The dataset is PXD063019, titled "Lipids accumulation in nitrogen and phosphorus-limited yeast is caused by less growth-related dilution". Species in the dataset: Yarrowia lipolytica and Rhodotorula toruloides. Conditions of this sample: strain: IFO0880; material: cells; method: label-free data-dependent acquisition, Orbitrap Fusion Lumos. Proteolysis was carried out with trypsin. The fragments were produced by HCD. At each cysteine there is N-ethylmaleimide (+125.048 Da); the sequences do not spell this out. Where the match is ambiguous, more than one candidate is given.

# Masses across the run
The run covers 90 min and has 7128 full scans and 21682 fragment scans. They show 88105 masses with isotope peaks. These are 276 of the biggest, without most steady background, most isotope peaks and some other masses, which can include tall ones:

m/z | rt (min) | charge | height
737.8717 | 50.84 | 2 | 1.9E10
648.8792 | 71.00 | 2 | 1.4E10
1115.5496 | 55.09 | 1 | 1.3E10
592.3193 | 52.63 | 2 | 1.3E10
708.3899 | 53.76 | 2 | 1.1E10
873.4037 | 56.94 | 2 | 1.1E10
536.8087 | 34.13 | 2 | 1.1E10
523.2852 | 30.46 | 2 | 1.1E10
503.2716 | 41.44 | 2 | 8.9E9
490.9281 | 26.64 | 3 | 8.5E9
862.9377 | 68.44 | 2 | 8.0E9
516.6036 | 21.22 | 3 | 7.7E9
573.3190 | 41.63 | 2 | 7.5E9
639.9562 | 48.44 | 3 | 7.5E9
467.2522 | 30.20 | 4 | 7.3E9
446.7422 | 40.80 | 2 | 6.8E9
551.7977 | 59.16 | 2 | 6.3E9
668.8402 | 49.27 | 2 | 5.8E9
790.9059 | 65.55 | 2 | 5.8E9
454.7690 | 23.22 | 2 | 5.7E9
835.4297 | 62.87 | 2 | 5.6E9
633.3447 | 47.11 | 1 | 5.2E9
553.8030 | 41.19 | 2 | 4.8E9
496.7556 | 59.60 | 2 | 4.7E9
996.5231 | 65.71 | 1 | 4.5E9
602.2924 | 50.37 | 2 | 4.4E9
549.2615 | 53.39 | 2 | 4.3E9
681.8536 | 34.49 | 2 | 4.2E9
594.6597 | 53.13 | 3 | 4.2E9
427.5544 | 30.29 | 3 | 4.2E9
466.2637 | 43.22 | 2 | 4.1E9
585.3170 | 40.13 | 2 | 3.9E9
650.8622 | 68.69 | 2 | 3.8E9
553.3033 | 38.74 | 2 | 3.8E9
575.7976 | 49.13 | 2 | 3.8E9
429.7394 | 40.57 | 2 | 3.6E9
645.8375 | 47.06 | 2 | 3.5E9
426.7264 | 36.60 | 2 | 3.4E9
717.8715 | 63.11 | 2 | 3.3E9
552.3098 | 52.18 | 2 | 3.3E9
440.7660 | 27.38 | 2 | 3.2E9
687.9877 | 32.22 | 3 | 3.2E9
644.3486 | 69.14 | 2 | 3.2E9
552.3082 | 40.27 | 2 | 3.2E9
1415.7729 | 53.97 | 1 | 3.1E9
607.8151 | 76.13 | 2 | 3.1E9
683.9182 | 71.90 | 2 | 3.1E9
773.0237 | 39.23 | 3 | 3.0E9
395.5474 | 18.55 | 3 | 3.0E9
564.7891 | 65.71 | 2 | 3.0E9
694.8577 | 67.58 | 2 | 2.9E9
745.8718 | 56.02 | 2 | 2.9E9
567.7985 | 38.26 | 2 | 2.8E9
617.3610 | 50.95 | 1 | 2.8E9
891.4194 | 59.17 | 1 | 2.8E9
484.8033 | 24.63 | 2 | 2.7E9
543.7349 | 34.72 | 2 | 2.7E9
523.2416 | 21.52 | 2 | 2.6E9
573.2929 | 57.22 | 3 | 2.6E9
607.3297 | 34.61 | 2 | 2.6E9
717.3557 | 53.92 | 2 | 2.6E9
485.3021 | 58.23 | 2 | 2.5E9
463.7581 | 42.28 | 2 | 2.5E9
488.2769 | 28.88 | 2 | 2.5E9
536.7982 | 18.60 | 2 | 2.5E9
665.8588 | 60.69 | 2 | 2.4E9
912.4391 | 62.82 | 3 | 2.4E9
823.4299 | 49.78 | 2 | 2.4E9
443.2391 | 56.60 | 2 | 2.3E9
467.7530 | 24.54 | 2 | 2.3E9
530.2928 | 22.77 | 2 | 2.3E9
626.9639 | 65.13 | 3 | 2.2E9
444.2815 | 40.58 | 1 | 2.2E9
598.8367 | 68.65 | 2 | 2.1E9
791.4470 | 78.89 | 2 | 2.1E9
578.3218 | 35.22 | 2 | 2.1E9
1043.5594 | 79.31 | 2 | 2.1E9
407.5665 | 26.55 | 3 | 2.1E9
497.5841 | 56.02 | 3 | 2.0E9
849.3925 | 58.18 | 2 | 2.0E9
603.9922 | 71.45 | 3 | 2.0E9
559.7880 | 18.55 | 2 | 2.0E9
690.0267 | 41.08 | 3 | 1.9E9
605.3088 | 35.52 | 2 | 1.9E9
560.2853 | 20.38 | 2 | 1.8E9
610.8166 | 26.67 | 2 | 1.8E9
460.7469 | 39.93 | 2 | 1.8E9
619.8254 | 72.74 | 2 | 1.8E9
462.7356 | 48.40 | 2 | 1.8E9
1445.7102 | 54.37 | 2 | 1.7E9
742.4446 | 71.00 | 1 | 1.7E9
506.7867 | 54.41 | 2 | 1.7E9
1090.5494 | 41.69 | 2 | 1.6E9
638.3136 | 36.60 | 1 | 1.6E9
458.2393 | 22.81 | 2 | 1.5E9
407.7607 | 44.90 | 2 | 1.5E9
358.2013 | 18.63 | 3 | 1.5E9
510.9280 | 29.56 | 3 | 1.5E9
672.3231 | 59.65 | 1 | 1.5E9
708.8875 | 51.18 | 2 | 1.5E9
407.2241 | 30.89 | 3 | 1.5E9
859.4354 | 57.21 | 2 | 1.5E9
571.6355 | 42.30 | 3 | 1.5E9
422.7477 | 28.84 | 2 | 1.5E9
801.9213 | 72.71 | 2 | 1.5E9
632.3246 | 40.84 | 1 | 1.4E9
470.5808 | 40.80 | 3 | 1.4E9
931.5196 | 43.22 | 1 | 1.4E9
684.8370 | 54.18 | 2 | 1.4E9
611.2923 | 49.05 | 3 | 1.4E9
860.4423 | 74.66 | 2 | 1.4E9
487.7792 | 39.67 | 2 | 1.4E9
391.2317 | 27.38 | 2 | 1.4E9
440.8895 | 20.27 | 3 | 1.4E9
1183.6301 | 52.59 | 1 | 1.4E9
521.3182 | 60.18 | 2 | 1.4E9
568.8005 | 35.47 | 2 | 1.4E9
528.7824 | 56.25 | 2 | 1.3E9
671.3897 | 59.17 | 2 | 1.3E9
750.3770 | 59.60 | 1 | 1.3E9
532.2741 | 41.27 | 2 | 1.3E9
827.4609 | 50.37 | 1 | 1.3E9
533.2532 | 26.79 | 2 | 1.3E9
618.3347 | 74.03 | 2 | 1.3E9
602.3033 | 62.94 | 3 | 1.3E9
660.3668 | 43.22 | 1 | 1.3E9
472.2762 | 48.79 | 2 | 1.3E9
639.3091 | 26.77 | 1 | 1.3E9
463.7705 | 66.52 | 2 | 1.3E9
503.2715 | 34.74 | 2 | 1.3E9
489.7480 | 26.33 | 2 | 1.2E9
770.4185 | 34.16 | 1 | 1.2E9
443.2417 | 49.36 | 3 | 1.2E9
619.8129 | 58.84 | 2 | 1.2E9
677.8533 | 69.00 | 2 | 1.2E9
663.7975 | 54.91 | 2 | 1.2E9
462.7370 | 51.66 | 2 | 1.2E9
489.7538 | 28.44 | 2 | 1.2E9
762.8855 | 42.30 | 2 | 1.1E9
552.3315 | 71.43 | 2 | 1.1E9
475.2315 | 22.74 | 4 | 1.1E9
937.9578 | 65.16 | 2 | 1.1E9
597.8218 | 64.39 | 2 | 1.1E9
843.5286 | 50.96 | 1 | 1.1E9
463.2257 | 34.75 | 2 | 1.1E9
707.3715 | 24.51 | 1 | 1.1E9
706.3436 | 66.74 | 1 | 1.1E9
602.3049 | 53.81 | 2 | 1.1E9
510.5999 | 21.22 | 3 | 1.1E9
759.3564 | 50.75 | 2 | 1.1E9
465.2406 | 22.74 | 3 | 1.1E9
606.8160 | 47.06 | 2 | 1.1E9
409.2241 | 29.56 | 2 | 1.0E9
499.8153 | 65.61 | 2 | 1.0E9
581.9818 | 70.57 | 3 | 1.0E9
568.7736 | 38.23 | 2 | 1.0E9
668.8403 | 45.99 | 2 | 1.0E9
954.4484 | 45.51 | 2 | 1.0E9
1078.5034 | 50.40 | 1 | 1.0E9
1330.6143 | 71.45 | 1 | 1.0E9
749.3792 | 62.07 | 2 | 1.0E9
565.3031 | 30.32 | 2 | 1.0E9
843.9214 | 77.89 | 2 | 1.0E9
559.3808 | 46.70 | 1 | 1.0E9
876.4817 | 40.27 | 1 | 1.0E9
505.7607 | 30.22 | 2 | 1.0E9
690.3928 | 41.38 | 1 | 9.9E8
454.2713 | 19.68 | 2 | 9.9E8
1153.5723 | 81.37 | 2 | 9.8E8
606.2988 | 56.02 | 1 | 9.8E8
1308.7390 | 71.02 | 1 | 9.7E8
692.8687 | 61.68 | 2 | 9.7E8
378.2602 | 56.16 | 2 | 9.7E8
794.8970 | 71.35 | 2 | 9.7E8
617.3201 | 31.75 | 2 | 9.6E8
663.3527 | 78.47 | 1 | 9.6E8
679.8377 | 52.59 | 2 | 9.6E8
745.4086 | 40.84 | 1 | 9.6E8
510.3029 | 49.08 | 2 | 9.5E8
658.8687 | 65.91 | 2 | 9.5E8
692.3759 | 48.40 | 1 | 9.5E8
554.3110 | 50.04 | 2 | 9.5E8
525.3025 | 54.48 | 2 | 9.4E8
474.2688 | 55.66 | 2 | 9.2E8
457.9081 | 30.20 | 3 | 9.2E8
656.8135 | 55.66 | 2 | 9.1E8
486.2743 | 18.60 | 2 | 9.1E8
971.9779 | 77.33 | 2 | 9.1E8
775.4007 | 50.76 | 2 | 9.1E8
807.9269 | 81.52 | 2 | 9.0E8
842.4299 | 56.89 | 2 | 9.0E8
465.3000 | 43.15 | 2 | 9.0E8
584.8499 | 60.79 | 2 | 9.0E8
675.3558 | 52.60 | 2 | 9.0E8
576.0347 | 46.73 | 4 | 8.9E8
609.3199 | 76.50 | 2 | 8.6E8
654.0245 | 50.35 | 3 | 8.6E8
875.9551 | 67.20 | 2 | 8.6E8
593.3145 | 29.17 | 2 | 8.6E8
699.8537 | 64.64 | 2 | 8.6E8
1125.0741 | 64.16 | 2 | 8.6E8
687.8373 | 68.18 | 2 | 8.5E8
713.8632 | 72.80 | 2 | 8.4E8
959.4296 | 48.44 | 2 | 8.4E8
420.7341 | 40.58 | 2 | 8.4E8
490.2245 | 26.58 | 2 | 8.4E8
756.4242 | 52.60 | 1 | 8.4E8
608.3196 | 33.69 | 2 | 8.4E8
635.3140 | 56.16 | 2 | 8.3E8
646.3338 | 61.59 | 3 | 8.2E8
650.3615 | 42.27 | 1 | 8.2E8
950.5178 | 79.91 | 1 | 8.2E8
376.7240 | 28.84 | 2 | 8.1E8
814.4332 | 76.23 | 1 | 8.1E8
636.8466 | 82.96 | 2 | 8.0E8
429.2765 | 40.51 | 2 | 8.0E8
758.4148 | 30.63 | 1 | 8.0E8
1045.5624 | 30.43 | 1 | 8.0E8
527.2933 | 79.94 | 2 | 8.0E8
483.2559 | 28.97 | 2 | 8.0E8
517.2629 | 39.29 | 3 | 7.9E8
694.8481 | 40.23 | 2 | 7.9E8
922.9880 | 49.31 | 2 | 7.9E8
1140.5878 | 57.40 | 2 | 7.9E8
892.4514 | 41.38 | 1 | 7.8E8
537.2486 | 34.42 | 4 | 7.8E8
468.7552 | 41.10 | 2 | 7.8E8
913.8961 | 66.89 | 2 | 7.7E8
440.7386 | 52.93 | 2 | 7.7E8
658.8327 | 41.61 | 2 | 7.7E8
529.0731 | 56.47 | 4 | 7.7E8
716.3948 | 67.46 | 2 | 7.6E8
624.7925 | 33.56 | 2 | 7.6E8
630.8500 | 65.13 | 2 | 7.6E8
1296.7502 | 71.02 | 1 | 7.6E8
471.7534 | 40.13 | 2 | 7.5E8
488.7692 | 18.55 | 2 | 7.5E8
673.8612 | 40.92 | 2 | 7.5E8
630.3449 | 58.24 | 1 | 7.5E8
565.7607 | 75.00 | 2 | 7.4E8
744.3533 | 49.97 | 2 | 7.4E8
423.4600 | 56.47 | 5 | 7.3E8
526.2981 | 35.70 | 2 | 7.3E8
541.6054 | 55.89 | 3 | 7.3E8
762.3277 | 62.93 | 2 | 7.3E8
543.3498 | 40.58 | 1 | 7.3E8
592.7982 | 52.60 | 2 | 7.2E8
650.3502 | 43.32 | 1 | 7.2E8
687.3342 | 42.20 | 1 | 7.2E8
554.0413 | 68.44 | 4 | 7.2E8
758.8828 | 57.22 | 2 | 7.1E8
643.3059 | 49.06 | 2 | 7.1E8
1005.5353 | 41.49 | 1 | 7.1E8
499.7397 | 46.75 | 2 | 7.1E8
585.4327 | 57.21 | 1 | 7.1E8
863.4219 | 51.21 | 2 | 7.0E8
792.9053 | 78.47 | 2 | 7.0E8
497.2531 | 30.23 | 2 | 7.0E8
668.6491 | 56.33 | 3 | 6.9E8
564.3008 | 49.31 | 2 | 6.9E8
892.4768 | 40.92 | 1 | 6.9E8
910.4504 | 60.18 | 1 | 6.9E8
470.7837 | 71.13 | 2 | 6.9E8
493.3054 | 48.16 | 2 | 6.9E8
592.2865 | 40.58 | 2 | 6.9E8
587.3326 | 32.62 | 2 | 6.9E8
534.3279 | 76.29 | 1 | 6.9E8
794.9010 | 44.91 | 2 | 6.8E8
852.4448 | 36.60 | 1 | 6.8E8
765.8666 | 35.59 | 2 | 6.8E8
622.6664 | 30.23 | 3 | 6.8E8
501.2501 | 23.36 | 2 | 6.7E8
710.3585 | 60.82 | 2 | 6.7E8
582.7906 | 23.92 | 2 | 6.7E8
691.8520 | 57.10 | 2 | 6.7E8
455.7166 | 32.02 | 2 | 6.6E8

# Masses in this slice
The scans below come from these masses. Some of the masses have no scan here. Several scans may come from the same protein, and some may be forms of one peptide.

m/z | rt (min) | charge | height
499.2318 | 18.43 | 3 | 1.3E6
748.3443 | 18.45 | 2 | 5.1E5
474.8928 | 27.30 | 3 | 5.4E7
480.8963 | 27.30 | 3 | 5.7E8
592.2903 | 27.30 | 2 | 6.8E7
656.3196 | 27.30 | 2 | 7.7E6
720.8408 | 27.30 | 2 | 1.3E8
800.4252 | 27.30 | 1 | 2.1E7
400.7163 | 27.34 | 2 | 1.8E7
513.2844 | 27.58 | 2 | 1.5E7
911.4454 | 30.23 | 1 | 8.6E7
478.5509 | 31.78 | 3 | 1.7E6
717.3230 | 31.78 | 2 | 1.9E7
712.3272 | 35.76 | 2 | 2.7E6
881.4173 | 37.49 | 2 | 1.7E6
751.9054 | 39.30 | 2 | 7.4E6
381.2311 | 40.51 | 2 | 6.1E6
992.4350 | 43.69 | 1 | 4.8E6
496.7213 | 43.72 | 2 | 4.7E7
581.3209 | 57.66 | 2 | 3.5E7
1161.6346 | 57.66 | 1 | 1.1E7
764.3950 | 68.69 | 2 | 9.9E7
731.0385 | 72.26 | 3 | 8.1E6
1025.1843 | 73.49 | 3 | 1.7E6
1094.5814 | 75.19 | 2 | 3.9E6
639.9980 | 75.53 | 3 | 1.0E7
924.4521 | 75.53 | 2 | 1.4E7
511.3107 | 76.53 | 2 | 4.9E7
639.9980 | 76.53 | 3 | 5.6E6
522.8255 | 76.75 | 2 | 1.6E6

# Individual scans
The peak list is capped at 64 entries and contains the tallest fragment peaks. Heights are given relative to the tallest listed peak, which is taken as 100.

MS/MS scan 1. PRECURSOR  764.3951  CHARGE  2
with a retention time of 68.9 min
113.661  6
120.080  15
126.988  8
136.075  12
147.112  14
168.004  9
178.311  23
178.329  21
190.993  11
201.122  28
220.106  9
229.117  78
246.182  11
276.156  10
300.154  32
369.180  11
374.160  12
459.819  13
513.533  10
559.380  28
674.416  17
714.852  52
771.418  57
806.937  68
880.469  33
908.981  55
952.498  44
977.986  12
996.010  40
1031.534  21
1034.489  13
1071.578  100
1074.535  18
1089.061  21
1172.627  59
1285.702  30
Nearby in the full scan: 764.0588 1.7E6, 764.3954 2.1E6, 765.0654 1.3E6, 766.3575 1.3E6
Peak labels: none
Best hit: unknown

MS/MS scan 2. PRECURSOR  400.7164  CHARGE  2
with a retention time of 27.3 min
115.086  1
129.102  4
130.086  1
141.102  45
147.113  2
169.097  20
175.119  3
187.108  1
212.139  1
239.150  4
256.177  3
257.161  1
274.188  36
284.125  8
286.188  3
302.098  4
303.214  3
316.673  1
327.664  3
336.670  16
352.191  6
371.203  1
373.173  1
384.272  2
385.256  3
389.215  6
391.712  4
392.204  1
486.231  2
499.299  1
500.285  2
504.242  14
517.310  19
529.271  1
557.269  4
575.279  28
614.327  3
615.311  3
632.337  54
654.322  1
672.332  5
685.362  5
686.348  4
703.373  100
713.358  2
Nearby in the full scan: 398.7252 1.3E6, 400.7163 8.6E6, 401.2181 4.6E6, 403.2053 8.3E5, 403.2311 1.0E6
Peak labels: y1 147.113, y2 303.214, y4 517.310, y5 632.337, y5²⁺ 316.673, y6 703.373, y6²⁺ 352.191, b2 169.097, b3 284.125, b6 654.322, b6²⁺ 327.664, y1-H2O 129.102, y1-NH3 130.086, y2-NH3 286.188, y3-H2O 384.272, y3-NH3 385.256, y4-H2O 499.299, y4-NH3 500.285, y5-H2O 614.327, y5-NH3 615.311, y6-H2O 685.362, y6-NH3 686.348, a2 141.102, precursor-H2O²⁺ 391.712, precursor-NH3²⁺ 392.204, int(VR) 256.177, int(ADD) 302.098, int(DVR) 371.203, int(DDVR) 486.231
Best hit: PADDVRK
Reliability: very strong
Could also be: none

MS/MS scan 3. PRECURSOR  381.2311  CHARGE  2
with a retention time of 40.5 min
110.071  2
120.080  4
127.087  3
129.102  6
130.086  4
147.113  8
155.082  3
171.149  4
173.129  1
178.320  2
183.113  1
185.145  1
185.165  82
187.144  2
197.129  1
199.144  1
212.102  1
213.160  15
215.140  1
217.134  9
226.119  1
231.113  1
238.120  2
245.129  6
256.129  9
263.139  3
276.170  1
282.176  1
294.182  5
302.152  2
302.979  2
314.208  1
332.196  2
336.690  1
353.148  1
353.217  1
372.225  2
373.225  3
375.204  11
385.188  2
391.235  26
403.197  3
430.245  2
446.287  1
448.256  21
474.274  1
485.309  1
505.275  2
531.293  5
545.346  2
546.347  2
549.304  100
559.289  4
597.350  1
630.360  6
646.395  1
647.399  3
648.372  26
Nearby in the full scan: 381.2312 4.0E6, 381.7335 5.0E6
Peak labels: y1 147.113, y2 294.182, y3 391.235, y4 448.256, y5 549.304, y6 648.372, b2 213.160, b3 314.208, y1-H2O 129.102, y1-NH3 130.086, y2-H2O 276.170, y3-H2O 373.225, y4-H2O 430.245, y5-H2O 531.293, y6-H2O 630.360, b4-H2O 353.217, a2 185.165, precursor-H2O²⁺ 372.225, int(GP-CO) 127.087, int(GP) 155.082, int(PF-CO) 217.134, int(TGP-H2O) 238.120, int(PF) 245.129, int(TGP) 256.129, int(GPF) 302.152, int(TGPF) 403.197, imm. F 120.080
Best hit: LVTGPFK
Reliability: very strong
Could also be: none

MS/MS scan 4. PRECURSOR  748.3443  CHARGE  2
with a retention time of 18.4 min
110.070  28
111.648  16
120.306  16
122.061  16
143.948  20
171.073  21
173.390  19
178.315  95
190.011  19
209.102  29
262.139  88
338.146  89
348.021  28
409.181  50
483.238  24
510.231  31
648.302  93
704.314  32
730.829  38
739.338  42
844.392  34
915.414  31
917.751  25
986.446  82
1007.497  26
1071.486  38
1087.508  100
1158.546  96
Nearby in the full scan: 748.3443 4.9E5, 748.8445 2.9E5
Peak labels: y2 262.139, y6 844.392, y7 915.414, y8 986.446, y9 1087.508, y10 1158.546, y11²⁺ 648.302, b3 338.146, b4 409.181, b5 510.231, b10 1071.486, y12-NH3²⁺ 704.314, precursor-H2O²⁺ 739.338, int(HA) 209.102, imm. H 110.070
Best hit: AEHATAAYQQYN[Deamidated]K
Reliability: strong
Could also be: none

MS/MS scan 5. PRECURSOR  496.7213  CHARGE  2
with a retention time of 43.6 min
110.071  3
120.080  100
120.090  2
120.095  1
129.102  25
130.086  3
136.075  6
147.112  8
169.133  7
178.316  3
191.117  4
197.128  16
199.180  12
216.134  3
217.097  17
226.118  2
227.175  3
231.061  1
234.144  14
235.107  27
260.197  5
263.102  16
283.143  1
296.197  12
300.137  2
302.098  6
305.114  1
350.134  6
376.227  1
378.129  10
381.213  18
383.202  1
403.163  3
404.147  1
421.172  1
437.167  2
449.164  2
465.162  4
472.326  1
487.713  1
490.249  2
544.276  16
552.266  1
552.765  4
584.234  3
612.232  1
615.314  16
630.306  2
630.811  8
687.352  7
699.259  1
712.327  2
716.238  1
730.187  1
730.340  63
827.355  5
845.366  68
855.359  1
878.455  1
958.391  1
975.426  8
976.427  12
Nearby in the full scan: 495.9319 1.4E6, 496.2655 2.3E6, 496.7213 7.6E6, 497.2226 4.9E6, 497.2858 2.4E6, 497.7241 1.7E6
Peak labels: y1 147.112, y2 234.144, y3 381.213, y4 544.276, y5 615.314, y6 730.340, y7 845.366, b2 263.102, b3 378.129, b4 449.164, b5 612.232, y1-H2O 129.102, y1-NH3 130.086, y2-H2O 216.134, y6-H2O 712.327, y7-H2O 827.355, a2 235.107, a3 350.134, a4 421.172, a5 584.234, precursor-H2O²⁺ 487.713, int(N[Deamidated]D) 231.061, int(N[Deamidated]DA) 302.098, int(N[Deamidated]DAY) 465.162, imm. F 120.080, imm. Y 136.075
Best hit: FN[Deamidated]DAYFSK
Reliability: very strong
Could also be: none

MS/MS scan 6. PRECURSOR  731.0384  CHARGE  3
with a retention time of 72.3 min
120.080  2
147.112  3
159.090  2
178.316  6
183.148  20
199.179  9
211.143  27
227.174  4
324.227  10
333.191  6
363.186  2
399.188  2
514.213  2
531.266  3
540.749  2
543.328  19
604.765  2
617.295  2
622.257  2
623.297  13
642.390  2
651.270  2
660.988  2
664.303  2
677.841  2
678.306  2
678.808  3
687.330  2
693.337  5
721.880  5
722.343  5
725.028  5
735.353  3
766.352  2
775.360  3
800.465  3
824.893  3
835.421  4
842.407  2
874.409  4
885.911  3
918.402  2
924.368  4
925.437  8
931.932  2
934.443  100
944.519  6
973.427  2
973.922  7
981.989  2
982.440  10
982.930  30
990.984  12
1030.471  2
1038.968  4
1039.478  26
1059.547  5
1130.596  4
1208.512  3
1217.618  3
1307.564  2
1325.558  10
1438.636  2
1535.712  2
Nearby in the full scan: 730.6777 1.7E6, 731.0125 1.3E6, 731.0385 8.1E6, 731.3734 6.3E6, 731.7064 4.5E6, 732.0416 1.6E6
Peak labels: y1 147.112, y2 333.191, y4 543.328, y5 642.390, y7 800.465, y9 944.519, y10 1059.547, y11 1130.596, y12 1217.618, y13²⁺ 677.841, y14²⁺ 735.353, y16²⁺ 842.407, y17²⁺ 885.911, y18²⁺ 934.443, y18³⁺ 623.297, y19²⁺ 990.984, y19³⁺ 660.988, b2 211.143, b3 324.227, b10²⁺ 531.266, b16²⁺ 775.360, b17²⁺ 824.893, y18-H2O²⁺ 925.437, y19-H2O²⁺ 981.989, b16-H2O²⁺ 766.352, a2 183.148, precursor-H2O³⁺ 725.028, int(PSVD) 399.188, int(PSVDD) 514.213, int(PSVDDH) 651.270, imm. W 159.090
Best hit: LPIPSVDDHSADGSSAVPLWK
Reliability: very strong
Could also be: none

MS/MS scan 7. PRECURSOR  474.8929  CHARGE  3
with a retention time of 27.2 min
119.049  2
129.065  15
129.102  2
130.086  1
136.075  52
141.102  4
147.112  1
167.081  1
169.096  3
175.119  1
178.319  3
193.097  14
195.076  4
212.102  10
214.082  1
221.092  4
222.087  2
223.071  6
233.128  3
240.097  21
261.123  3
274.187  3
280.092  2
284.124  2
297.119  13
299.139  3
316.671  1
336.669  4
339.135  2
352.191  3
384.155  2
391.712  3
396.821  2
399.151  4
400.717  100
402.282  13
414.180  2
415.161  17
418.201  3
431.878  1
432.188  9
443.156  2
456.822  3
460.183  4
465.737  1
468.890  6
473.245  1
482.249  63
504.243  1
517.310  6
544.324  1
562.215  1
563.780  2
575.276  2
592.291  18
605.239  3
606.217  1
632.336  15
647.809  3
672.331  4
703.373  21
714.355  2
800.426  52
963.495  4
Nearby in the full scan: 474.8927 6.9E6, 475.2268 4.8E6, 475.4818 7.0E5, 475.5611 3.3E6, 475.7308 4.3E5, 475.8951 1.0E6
Relative to scan 2, the neutral mass is about 622.24 Da heavier. Recurring here: that scan's y1, y4, y5, y5²⁺, y6 and y6²⁺.
Peak labels: y1 147.112, y3 402.282, y4 517.310, y5 632.336, y5²⁺ 316.671, y6 703.373, y6²⁺ 352.191, y7 800.426, y7²⁺ 400.717, y8 963.495, y8²⁺ 482.249, y9²⁺ 563.780, y10²⁺ 592.291, b2 240.097, b3 297.119, b4 460.183, y1-H2O 129.102, y1-NH3 130.086, y7-H2O²⁺ 391.712, y8-H2O²⁺ 473.245, y11-NH3²⁺ 647.809, b2-H2O 222.087, b2-NH3 223.071, b3-NH3 280.092, b4-NH3 443.156, b5-H2O 605.239, b5-NH3 606.217, a2 212.102, a4 432.188, precursor-H2O³⁺ 468.890, int(PA-CO) 141.102, int(PA) 169.096, int(GY-CO) 193.097, int(GY) 221.092, int(YP-CO) 233.128, int(YP) 261.123, int(PAD) 284.124, int(GYY) 384.155, int(PADD) 399.151, imm. Y 136.075
Best hit: [Glu->pyro-Glu]-EQGYYPADDVRK
Reliability: moderate
Could also be: none

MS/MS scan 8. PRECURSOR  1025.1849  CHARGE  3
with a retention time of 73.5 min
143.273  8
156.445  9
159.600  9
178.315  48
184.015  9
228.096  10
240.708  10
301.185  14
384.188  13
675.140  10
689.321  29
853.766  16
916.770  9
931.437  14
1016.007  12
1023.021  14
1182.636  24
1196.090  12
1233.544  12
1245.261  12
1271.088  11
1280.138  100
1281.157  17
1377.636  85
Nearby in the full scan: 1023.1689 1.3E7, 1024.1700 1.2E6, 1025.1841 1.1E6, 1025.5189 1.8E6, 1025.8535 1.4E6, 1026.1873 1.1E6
Peak labels: y9 931.437, y13 1377.636, y13²⁺ 689.321, y20²⁺ 1023.021, y24²⁺ 1196.090, y26²⁺ 1280.138, b3-H2O 228.096, b5-H2O 384.188
Best hit: SSAVGLPASASTPSLSALVPPHDDTTPTSPGR
Reliability: weak
Could also be: none

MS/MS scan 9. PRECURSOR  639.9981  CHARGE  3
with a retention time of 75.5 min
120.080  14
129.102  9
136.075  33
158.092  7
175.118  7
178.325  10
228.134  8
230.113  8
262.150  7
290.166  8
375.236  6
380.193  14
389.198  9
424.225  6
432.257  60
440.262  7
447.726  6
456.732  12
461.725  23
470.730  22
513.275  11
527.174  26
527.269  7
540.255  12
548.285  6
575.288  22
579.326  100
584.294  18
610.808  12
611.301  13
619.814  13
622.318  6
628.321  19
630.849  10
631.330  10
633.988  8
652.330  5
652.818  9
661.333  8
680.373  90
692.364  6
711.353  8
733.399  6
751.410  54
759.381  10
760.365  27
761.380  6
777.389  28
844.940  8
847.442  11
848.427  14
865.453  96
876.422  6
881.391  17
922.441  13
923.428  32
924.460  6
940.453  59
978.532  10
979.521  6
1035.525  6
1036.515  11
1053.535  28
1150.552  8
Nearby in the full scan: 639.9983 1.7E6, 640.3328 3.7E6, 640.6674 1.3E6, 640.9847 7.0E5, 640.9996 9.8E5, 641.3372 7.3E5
Peak labels: y1 175.118, y2 262.150, y3 375.236, y4 432.257, y5 579.326, y5²⁺ 290.166, y6 680.373, y7 751.410, y8 865.453, y9 978.532, y15²⁺ 844.940, b2 230.113, b7 777.389, b7²⁺ 389.198, b8 940.453, b8²⁺ 470.730, b9 1053.535, b9²⁺ 527.269, b10²⁺ 584.294, b11²⁺ 619.814, y1-NH3 158.092, y7-H2O 733.399, y8-H2O 847.442, y8-NH3 848.427, y8-H2O²⁺ 424.225, b7-H2O 759.381, b7-NH3 760.365, b7-H2O²⁺ 380.193, b8-H2O 922.441, b8-NH3 923.428, b8-H2O²⁺ 461.725, b9-H2O 1035.525, b9-NH3 1036.515, b10-NH3 1150.552, b10-H2O²⁺ 575.288, b11-H2O²⁺ 610.808, b11-NH3²⁺ 611.301, b12-H2O²⁺ 661.333, int(LN) 228.134, int(PHLAQ[Deamidated]) 548.285, imm. F 120.080, imm. Y 136.075
Best hit: QTPHLAQ[Deamidated]YLNATFGLSR
Reliability: strong
Could also be: none

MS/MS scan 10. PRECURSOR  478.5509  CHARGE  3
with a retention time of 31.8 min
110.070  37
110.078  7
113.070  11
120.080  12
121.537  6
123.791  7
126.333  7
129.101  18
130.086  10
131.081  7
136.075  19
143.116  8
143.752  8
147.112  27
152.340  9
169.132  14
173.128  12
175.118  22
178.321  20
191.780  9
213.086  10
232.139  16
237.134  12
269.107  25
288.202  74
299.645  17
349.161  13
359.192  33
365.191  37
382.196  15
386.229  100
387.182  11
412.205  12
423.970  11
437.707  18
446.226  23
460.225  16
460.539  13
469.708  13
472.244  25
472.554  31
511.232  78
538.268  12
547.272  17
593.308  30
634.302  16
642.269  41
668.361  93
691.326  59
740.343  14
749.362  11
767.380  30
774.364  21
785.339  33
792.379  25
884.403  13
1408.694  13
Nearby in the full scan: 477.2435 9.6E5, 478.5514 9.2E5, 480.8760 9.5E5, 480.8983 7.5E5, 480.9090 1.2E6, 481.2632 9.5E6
Peak labels: y1 147.112, y3 359.192, y4 446.226, y5 547.272, y6 634.302, y7 691.326, y8 792.379, b2 269.107, b3 382.196, b4 511.232, b5 642.269, y1-H2O 129.101, y1-NH3 130.086, y8-H2O 774.364, precursor-H2O³⁺ 472.554, imm. H 110.070
Best hit: HMLEMTGSTSPDK
Reliability: very strong
Could also be: none

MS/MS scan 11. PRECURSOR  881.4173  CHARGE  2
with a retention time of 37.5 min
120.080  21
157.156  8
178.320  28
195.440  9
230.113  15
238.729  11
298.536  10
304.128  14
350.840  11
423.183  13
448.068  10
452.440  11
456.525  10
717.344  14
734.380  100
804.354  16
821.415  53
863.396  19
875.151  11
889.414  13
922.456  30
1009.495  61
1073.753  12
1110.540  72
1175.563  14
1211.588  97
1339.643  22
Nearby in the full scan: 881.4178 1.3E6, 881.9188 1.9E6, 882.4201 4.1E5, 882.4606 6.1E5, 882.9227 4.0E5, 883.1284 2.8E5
Peak labels: y6 734.380, y7 821.415, y8 922.456, y9 1009.495, y10 1110.540, y11 1211.588, y12 1339.643, b4 423.183, b3-H2O 304.128, int(TQ) 230.113, imm. F 120.080
Best hit: SSFTQTTSTSPPTYTR
Reliability: strong
Could also be: none

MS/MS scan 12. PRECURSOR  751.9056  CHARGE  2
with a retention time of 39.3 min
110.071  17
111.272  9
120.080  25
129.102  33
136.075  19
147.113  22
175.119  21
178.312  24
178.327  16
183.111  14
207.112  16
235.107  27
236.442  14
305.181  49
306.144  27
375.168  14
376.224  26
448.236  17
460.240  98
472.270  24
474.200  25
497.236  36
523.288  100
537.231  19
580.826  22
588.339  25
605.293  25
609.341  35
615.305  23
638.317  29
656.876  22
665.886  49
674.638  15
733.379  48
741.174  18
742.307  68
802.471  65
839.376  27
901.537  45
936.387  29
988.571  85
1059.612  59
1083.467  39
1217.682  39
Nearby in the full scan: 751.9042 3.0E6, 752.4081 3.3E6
Peak labels: y1 147.113, y4 460.240, y5 588.339, y7 802.471, y8 901.537, y9 988.571, y10 1059.612, y11²⁺ 580.826, y12 1217.682, y12²⁺ 609.341, y13²⁺ 665.886, y1-H2O 129.102, y13-H2O²⁺ 656.876, b6-H2O 497.236
Best hit: GDIGTASVTLKPTDK
Reliability: very strong
Could also be: none

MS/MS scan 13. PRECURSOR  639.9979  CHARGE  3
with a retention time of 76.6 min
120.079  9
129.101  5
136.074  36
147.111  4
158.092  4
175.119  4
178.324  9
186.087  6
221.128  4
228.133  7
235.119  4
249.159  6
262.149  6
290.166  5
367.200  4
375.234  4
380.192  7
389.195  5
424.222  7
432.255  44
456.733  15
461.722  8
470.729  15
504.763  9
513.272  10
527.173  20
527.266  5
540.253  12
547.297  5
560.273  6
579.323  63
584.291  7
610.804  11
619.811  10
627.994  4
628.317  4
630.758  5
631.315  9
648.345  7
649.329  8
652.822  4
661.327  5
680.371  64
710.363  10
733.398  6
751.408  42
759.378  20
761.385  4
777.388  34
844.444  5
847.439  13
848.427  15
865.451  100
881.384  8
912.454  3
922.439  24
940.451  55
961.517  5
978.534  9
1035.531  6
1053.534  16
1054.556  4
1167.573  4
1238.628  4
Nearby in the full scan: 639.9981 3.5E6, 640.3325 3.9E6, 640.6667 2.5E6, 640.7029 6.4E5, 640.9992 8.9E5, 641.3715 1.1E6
Same precursor as scan 9. A modification may sit on another residue here, which would move the fragments between the two sites. The peaks in common include scan 9's y3, y4, y5, y5²⁺, y6, y7, y8 and y9.
Peak labels: y1 175.119, y2 262.149, y3 375.234, y4 432.255, y5 579.323, y5²⁺ 290.166, y6 680.371, y7 751.408, y8 865.451, y9 978.534, y15²⁺ 844.444, b6 649.329, b7 777.388, b7²⁺ 389.195, b8 940.451, b8²⁺ 470.729, b9 1053.534, b9²⁺ 527.266, b10 1167.573, b10²⁺ 584.291, b11²⁺ 619.811, y1-NH3 158.092, y7-H2O 733.398, y7-H2O²⁺ 367.200, y8-H2O 847.439, y8-NH3 848.427, y8-H2O²⁺ 424.222, y9-NH3 961.517, b6-H2O 631.315, b7-H2O 759.378, b7-H2O²⁺ 380.192, b8-H2O 922.439, b8-H2O²⁺ 461.722, b9-H2O 1035.531, b11-H2O²⁺ 610.804, b12-H2O²⁺ 661.327, a8 912.454, int(NA) 186.087, int(LN) 228.133, int(PH) 235.119, int(PHLAQ) 547.297, int(PHLAQY) 710.363, imm. F 120.079, imm. Y 136.074
Best hit: Q[Deamidated]TPHLAQYLNATFGLSR
Reliability: strong
Could also be: none

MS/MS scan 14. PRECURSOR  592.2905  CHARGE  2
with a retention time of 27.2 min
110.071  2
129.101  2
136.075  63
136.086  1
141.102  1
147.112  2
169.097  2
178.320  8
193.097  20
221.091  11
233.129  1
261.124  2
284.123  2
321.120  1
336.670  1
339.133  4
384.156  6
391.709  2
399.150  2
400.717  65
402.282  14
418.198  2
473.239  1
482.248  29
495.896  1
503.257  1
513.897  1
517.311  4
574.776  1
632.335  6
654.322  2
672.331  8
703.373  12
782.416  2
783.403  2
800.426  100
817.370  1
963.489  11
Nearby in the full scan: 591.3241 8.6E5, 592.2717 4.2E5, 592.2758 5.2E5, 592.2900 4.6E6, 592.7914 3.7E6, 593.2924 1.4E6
Compared with scan 2, this peptide measures about 383.15 Da heavier. The peaks in common include that scan's y1, y4, y5 and y6.
Peak labels: y1 147.112, y3 402.282, y4 517.311, y5 632.335, y6 703.373, y7 800.426, y7²⁺ 400.717, y8 963.489, y8²⁺ 482.248, b2 221.091, b3 384.156, y1-H2O 129.101, y7-H2O 782.416, y7-NH3 783.403, y7-H2O²⁺ 391.709, y8-H2O²⁺ 473.239, a2 193.097, int(PA-CO) 141.102, int(PA) 169.097, int(YP-CO) 233.129, int(YP) 261.124, int(PAD) 284.123, int(PADD) 399.150, int(PADDVR) 654.322, imm. Y 136.075
Best hit: GYYPADDVRK
Reliability: very strong
Could also be: none

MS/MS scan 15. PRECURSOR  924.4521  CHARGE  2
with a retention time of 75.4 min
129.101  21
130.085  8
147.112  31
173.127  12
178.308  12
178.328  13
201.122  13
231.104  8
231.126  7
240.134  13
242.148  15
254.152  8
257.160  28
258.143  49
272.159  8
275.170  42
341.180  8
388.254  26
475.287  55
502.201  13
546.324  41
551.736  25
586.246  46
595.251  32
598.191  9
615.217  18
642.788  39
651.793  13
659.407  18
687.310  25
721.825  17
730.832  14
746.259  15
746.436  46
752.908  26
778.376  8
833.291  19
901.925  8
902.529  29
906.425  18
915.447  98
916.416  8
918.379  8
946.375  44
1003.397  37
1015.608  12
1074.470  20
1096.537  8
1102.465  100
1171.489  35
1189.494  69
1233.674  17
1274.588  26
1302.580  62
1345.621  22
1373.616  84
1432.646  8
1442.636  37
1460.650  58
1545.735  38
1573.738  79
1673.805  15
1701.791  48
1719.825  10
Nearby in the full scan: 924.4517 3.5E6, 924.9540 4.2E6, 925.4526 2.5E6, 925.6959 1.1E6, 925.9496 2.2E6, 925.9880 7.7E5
Peak labels: y1 147.112, y2 275.170, y3 388.254, y4 475.287, y5 546.324, y6 659.407, y7 746.436, y9 902.529, y10 1015.608, y12 1233.674, y14²⁺ 752.908, b4 615.217, b5 746.259, b6 833.291, b7 946.375, b8 1003.397, b8²⁺ 502.201, b9 1102.465, b9²⁺ 551.736, b10 1189.494, b10²⁺ 595.251, b11 1302.580, b11²⁺ 651.793, b12 1373.616, b12²⁺ 687.310, b13 1460.650, b13²⁺ 730.832, b14 1573.738, b15 1701.791, y1-H2O 129.101, y1-NH3 130.085, y2-H2O 257.160, y2-NH3 258.143, b4-NH3 598.191, b10-H2O 1171.489, b10-H2O²⁺ 586.246, b11-H2O²⁺ 642.788, b13-H2O 1442.636, b13-H2O²⁺ 721.825, a7 918.379, a9 1074.470, a11 1274.588, a12 1345.621, a13 1432.646, a14 1545.735, a15 1673.805, precursor-H2O²⁺ 915.447, int(SL-CO) 173.127, int(SL) 201.122, int(LQ) 242.148, int(SLA-H2O) 254.152, int(SLA) 272.159
Best hit: CDRDMSLGVSLASLQK
Reliability: very strong
Could also be: none

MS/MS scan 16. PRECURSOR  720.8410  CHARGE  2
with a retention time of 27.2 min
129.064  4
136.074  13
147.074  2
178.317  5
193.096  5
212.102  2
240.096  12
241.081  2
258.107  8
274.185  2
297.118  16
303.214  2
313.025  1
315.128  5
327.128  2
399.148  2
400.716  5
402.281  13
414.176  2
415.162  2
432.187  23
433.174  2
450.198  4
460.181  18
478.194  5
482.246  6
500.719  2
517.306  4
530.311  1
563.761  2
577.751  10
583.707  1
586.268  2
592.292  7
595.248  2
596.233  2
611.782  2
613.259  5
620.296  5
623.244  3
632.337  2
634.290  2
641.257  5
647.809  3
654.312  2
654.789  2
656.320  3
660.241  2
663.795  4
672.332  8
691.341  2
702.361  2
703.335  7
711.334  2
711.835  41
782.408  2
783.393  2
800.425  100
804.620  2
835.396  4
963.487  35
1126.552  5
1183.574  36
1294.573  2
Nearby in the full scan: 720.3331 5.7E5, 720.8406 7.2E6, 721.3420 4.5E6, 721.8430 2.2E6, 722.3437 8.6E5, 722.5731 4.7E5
Against scan 14, this peptide measures about 257.10 Da heavier. The two peak together, so the shorter may have broken off the longer in the ion source. Recurring here: scan 14's y3, y4, y5, y7, y7²⁺, y8 and y8²⁺. Moved by the same mass: scan 14's b2 to 478.194 (b4 here), b3 to 641.257 (b5 here).
Peak labels: y2 303.214, y3 402.281, y4 517.306, y5 632.337, y7 800.425, y7²⁺ 400.716, y8 963.487, y8²⁺ 482.246, y9 1126.552, y10 1183.574, y10²⁺ 592.292, y11²⁺ 656.320, b2 258.107, b3 315.128, b4 478.194, b5 641.257, b11 1294.573, y7-H2O 782.408, y7-NH3 783.393, y11-NH3²⁺ 647.809, b2-H2O 240.096, b2-NH3 241.081, b3-H2O 297.118, b4-H2O 460.181, b5-H2O 623.244, a4 450.198, a5 613.259, precursor-H2O²⁺ 711.835, int(PADD) 399.148, imm. Y 136.074
Best hit: EQGYYPADDVRK
Reliability: very strong
Could also be: none

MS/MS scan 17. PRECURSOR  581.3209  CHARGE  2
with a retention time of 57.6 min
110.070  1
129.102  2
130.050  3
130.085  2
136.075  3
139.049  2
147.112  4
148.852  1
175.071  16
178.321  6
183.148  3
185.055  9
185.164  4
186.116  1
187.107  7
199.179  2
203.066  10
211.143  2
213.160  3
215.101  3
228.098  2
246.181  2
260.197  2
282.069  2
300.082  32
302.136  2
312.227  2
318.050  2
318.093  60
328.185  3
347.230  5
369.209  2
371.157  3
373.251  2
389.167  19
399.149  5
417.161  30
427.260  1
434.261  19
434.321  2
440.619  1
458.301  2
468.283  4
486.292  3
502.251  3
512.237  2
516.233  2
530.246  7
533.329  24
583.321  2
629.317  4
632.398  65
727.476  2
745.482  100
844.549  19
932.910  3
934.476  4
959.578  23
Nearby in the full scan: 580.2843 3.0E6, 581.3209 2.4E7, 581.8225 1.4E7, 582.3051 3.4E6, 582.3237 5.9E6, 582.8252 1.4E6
Peak labels: y1 147.112, y2 260.197, y3 347.230, y4 434.261, y5 533.329, y6 632.398, y7 745.482, y8 844.549, y9 959.578, b2 203.066, b3 318.093, b4 417.161, b5 530.246, b6 629.317, y1-H2O 129.102, y1-NH3 130.085, y7-H2O 727.476, b2-H2O 185.055, b3-H2O 300.082, b4-H2O 399.149, b5-H2O 512.237, a2 175.071, a4 389.167, a5 502.251, int(VI-CO) 185.164, int(VS) 187.107, int(VI) 213.160, int(DV) 215.101, int(SDV) 302.136, int(VIV) 312.227, int(DVI) 328.185
Best hit: DSDVIVVSSLK
Reliability: very strong
Could also be: none

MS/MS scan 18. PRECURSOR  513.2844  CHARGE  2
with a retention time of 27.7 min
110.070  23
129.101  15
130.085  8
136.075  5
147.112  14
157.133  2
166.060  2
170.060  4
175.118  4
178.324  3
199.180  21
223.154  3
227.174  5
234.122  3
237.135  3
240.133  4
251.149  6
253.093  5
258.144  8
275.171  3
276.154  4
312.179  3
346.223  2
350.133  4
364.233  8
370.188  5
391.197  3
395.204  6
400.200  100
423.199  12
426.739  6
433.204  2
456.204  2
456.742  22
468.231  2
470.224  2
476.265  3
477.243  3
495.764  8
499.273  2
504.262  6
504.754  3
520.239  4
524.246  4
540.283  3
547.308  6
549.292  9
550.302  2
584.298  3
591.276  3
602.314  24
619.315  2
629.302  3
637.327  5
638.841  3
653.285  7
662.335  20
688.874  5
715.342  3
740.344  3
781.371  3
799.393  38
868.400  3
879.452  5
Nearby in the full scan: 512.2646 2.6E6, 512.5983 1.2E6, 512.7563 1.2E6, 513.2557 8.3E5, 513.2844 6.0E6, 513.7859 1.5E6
Peak labels: y1 147.112, y2 276.154, y4 476.265, y5 547.308, y6 662.335, y7 799.393, y7²⁺ 400.200, y8²⁺ 456.742, b2 227.174, b3 364.233, b4²⁺ 240.133, b5 550.302, b6 637.327, b8 879.452, y1-H2O 129.101, y1-NH3 130.085, y2-H2O 258.144, y7-H2O 781.371, y7-H2O²⁺ 391.197, b3-H2O 346.223, b6-H2O 619.315, a2 199.180, int(LH-CO) 223.154, int(LH) 251.149, int(HD) 253.093, imm. H 110.070
Best hit: LLHDASLEK
Reliability: very strong
Could also be: none

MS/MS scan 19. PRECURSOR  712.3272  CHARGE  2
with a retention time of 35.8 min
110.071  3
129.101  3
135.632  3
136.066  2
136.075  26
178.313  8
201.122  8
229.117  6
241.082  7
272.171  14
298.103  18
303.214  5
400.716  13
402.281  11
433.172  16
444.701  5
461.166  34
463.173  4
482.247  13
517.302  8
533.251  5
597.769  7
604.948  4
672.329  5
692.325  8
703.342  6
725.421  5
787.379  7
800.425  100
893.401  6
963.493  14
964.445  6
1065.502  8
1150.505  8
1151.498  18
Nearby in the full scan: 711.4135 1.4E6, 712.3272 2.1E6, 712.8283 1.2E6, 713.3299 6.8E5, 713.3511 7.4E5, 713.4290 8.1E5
Compared with scan 16, this peptide measures about 17.03 Da lighter. Recurring here: that scan's y2, y3, y7, y7²⁺, y8 and y8²⁺. Shifted by that mass: that scan's b2 to 241.082, b3 to 298.103, b4 to 461.166.
Peak labels: y2 303.214, y3 402.281, y7 800.425, y7²⁺ 400.716, y8 963.493, y8²⁺ 482.247, b2 241.082, b3 298.103, b4 461.166, y1-H2O 129.101, a4 433.172, imm. Y 136.075
Best hit: EQ[Ammonia-loss]GYYPADDVRK
Reliability: moderate
Could also be: none

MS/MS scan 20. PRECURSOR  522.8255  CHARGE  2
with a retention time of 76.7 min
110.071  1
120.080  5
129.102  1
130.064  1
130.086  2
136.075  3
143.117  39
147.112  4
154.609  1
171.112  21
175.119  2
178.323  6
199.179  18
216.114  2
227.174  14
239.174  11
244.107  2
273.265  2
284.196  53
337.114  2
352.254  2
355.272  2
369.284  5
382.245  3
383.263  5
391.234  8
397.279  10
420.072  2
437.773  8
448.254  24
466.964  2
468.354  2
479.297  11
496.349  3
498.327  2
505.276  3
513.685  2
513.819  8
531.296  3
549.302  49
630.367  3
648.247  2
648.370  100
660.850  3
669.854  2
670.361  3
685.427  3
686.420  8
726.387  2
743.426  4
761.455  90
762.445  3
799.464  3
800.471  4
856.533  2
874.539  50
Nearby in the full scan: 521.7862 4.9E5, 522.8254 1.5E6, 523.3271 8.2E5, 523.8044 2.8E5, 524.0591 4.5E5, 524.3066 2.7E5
Relative to scan 3, the neutral mass is about 283.19 Da heavier. Recurring here: scan 3's y1, y3, y4, y5 and y6. Shifted by that mass: that scan's b2 to 496.349 (b5 here).
Peak labels: y1 147.112, y3 391.234, y4 448.254, y5 549.302, y6 648.370, y7 761.455, y8 874.539, y8²⁺ 437.773, b2 171.112, b3 284.196, b4 397.279, b5 496.349, y1-H2O 129.102, y1-NH3 130.086, y5-H2O 531.296, y8-H2O 856.533, a2 143.117, a4 369.284, a5 468.354, precursor-H2O²⁺ 513.819, int(LL-CO) 199.179, int(LL) 227.174, imm. F 120.080
Best hit: GLLLVTGPFK
Reliability: very strong
Could also be: none

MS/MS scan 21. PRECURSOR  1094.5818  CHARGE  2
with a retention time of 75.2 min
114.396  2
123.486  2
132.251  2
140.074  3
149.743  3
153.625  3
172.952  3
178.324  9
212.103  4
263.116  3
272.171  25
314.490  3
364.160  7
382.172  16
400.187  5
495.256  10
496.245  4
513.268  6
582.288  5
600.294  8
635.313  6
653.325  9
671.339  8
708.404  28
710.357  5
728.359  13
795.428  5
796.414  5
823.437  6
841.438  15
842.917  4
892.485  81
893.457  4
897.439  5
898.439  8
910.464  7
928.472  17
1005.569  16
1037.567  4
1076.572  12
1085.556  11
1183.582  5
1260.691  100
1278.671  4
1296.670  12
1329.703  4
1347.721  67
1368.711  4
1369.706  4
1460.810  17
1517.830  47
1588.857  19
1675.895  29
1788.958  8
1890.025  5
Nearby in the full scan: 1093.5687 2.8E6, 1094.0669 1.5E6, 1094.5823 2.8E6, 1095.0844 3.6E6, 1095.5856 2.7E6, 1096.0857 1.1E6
Peak labels: y2 272.171, y6 708.404, y7 795.428, y8 892.485, y9 1005.569, y12 1260.691, y13 1347.721, y14 1460.810, y15 1517.830, y16 1588.857, y17 1675.895, y18 1788.958, y19 1890.025, y21²⁺ 1037.567, b2 212.103, b4 400.187, b5 513.268, b6 600.294, b7 671.339, b8 728.359, b9 841.438, b10 928.472, b13 1183.582, b14 1296.670, y13-H2O 1329.703, b4-H2O 382.172, b5-H2O 495.256, b5-NH3 496.245, b6-H2O 582.288, b7-H2O 653.325, b8-H2O 710.357, b9-H2O 823.437, b10-H2O 910.464, b14-H2O 1278.671
Best hit: NPSTLSAGLSPSALPSPPLEPR
Reliability: very strong
Could also be: none

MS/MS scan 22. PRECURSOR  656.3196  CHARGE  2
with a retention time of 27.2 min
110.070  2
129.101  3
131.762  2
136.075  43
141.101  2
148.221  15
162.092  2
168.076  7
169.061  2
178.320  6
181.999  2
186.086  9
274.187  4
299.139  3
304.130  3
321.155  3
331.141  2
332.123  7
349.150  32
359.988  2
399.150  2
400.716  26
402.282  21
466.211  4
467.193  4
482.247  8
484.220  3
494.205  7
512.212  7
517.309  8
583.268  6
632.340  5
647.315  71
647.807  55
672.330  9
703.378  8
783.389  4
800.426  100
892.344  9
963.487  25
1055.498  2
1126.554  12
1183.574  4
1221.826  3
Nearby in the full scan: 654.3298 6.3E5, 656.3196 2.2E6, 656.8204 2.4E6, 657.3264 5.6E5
Compared with scan 14, the neutral mass is about 128.06 Da heavier. The two peak together, so the shorter may have broken off the longer in the ion source. Recurring here: scan 14's y3, y4, y5, y6, y7, y7²⁺, y8 and y8²⁺. Moved by the same mass: that scan's b2 to 349.150 (b3 here), b3 to 512.212 (b4 here).
Peak labels: y3 402.282, y4 517.309, y5 632.340, y6 703.378, y7 800.426, y7²⁺ 400.716, y8 963.487, y8²⁺ 482.247, y9 1126.554, y10 1183.574, b2 186.086, b3 349.150, b4 512.212, b10²⁺ 583.268, y1-H2O 129.101, b2-H2O 168.076, b2-NH3 169.061, b3-H2O 331.141, b3-NH3 332.123, b4-H2O 494.205, b8-H2O 892.344, a3 321.155, a4 484.220, precursor-H2O²⁺ 647.315, precursor-NH3²⁺ 647.807, int(PADD) 399.150, imm. Y 136.075
Best hit: QGYYPADDVRK
Reliability: very strong
Could also be: none

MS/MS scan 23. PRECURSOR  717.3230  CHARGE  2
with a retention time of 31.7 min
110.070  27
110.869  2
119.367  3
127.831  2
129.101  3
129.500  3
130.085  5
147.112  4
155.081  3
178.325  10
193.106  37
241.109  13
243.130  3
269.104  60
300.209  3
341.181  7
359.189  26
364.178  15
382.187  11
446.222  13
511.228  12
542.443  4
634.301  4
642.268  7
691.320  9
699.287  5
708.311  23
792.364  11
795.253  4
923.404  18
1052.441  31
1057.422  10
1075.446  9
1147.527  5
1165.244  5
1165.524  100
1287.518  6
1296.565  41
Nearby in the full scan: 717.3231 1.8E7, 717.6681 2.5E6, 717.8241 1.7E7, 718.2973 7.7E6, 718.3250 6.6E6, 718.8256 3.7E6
The same neutral mass as scan 10, in a different charge state and at about the same time. Shared peaks include scan 10's b4, b5, y1, y3, y4, y6, y7 and y8.
Peak labels: y1 147.112, y3 359.189, y4 446.222, y6 634.301, y7 691.320, y8 792.364, y9 923.404, y10 1052.441, y11 1165.524, y12 1296.565, b2 269.104, b3 382.187, b4 511.228, b5 642.268, b10 1075.446, b12 1287.518, y1-H2O 129.101, y1-NH3 130.085, y3-H2O 341.181, y11-H2O 1147.527, b3-H2O 364.178, b10-H2O 1057.422, a2 241.109, precursor-H2O²⁺ 708.311, int(LE) 243.130, imm. H 110.070
Best hit: HMLEMTGSTSPDK
Reliability: very strong
Could also be: none

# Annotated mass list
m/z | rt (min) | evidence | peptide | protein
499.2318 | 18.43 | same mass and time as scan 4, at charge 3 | AEHATAAYQQYN[Deamidated]K | BY PROTMAP: gi|647396479|emb|CDR38723.1| RHTO0S03e12574g1_1 [Rhodosporidium toruloides] (A0A0K3CRI7)
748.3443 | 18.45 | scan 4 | AEHATAAYQQYN[Deamidated]K | BY PROTMAP: gi|647396479|emb|CDR38723.1| RHTO0S03e12574g1_1 [Rhodosporidium toruloides] (A0A0K3CRI7)
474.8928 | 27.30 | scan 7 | [Glu->pyro-Glu]-EQGYYPADDVRK (uncertain) | RHTO0S22e02014g1_1 (A0A061BGF8), if the peptide is right
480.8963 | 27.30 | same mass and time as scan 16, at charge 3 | EQGYYPADDVRK | RHTO0S22e02014g1_1 (A0A061BGF8)
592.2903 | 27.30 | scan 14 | GYYPADDVRK | RHTO0S22e02014g1_1 (A0A061BGF8)
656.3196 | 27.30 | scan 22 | QGYYPADDVRK | RHTO0S22e02014g1_1 (A0A061BGF8)
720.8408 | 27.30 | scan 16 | EQGYYPADDVRK | RHTO0S22e02014g1_1 (A0A061BGF8)
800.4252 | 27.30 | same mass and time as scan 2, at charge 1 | PADDVRK | RHTO0S22e02014g1_1 (A0A061BGF8)
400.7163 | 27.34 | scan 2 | PADDVRK | RHTO0S22e02014g1_1 (A0A061BGF8)
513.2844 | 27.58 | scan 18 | LLHDASLEK | 3'-5' exonuclease domain-containing protein (A0A0K3C696)
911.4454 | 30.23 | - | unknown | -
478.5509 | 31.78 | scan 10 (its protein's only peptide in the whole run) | HMLEMTGSTSPDK | Uncharacterized protein (A0A0K3CGW6) (rests on one peptide)
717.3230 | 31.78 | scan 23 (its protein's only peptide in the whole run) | HMLEMTGSTSPDK | Uncharacterized protein (A0A0K3CGW6) (rests on one peptide)
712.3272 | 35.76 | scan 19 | EQ[Ammonia-loss]GYYPADDVRK (uncertain) | RHTO0S22e02014g1_1 (A0A061BGF8), if the peptide is right
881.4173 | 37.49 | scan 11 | SSFTQTTSTSPPTYTR | 3'-5' exonuclease domain-containing protein (A0A0K3C696)
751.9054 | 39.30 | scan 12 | GDIGTASVTLKPTDK | DNA sliding clamp PCNA (A0A2T0A2Z8)
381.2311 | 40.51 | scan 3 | LVTGPFK | RHTO0S22e02014g1_1 (A0A061BGF8)
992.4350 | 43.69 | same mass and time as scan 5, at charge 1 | FN[Deamidated]DAYFSK | RHTO0S22e02014g1_1 (A0A061BGF8)
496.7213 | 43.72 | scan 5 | FN[Deamidated]DAYFSK | RHTO0S22e02014g1_1 (A0A061BGF8)
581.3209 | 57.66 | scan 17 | DSDVIVVSSLK | 3'-5' exonuclease domain-containing protein (A0A0K3C696)
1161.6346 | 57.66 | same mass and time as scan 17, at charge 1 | DSDVIVVSSLK | 3'-5' exonuclease domain-containing protein (A0A0K3C696)
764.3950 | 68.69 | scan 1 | unknown | -
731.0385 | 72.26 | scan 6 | LPIPSVDDHSADGSSAVPLWK | 3'-5' exonuclease domain-containing protein (A0A0K3C696)
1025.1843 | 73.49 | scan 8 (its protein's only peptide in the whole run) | SSAVGLPASASTPSLSALVPPHDDTTPTSPGR (uncertain) | BY PROTMAP: gi|342320734|gb|EGU12673.1| Proteophosphoglycan ppg4 [Rhodotorula glutinis ATCC 204091] (A0A0K3C4U4), if the peptide is right (rests on one peptide)
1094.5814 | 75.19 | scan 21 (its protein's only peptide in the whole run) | NPSTLSAGLSPSALPSPPLEPR | BRCA1-associated protein (A0A2T0AJR7) (rests on one peptide)
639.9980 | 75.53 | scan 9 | QTPHLAQ[Deamidated]YLNATFGLSR | RHTO0S22e02014g1_1 (A0A061BGF8)
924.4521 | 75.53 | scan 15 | CDRDMSLGVSLASLQK | DNA sliding clamp PCNA (A0A2T0A2Z8)
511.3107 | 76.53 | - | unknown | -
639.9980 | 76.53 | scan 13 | Q[Deamidated]TPHLAQYLNATFGLSR | RHTO0S22e02014g1_1 (A0A061BGF8)
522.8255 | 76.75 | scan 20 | GLLLVTGPFK | RHTO0S22e02014g1_1 (A0A061BGF8)

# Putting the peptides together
- Scans 2, 3, 5, 9, 13, 14, 16, 20 and 22: 8 peptides of RHTO0S22e02014g1_1 (RHTO0S_22e02014g, A0A061BGF8). These scans cover residues 44-55, 99-108, 140-147 and 191-207 of its 216 residues. Scans 7 and 19 may belong here too.
- Scans 6, 11, 17 and 18: 4 peptides of 3'-5' exonuclease domain-containing protein (FGENESH: predicted gene_2.234, A0A0K3C696). These scans cover residues 152-160, 171-191, 220-235 and 820-830 of its 966 residues.
- Scans 12 and 15: 2 peptides of DNA sliding clamp PCNA (AAT19DRAFT_16318, A0A2T0A2Z8). These scans cover residues 62-77 and 173-187 of its 390 residues.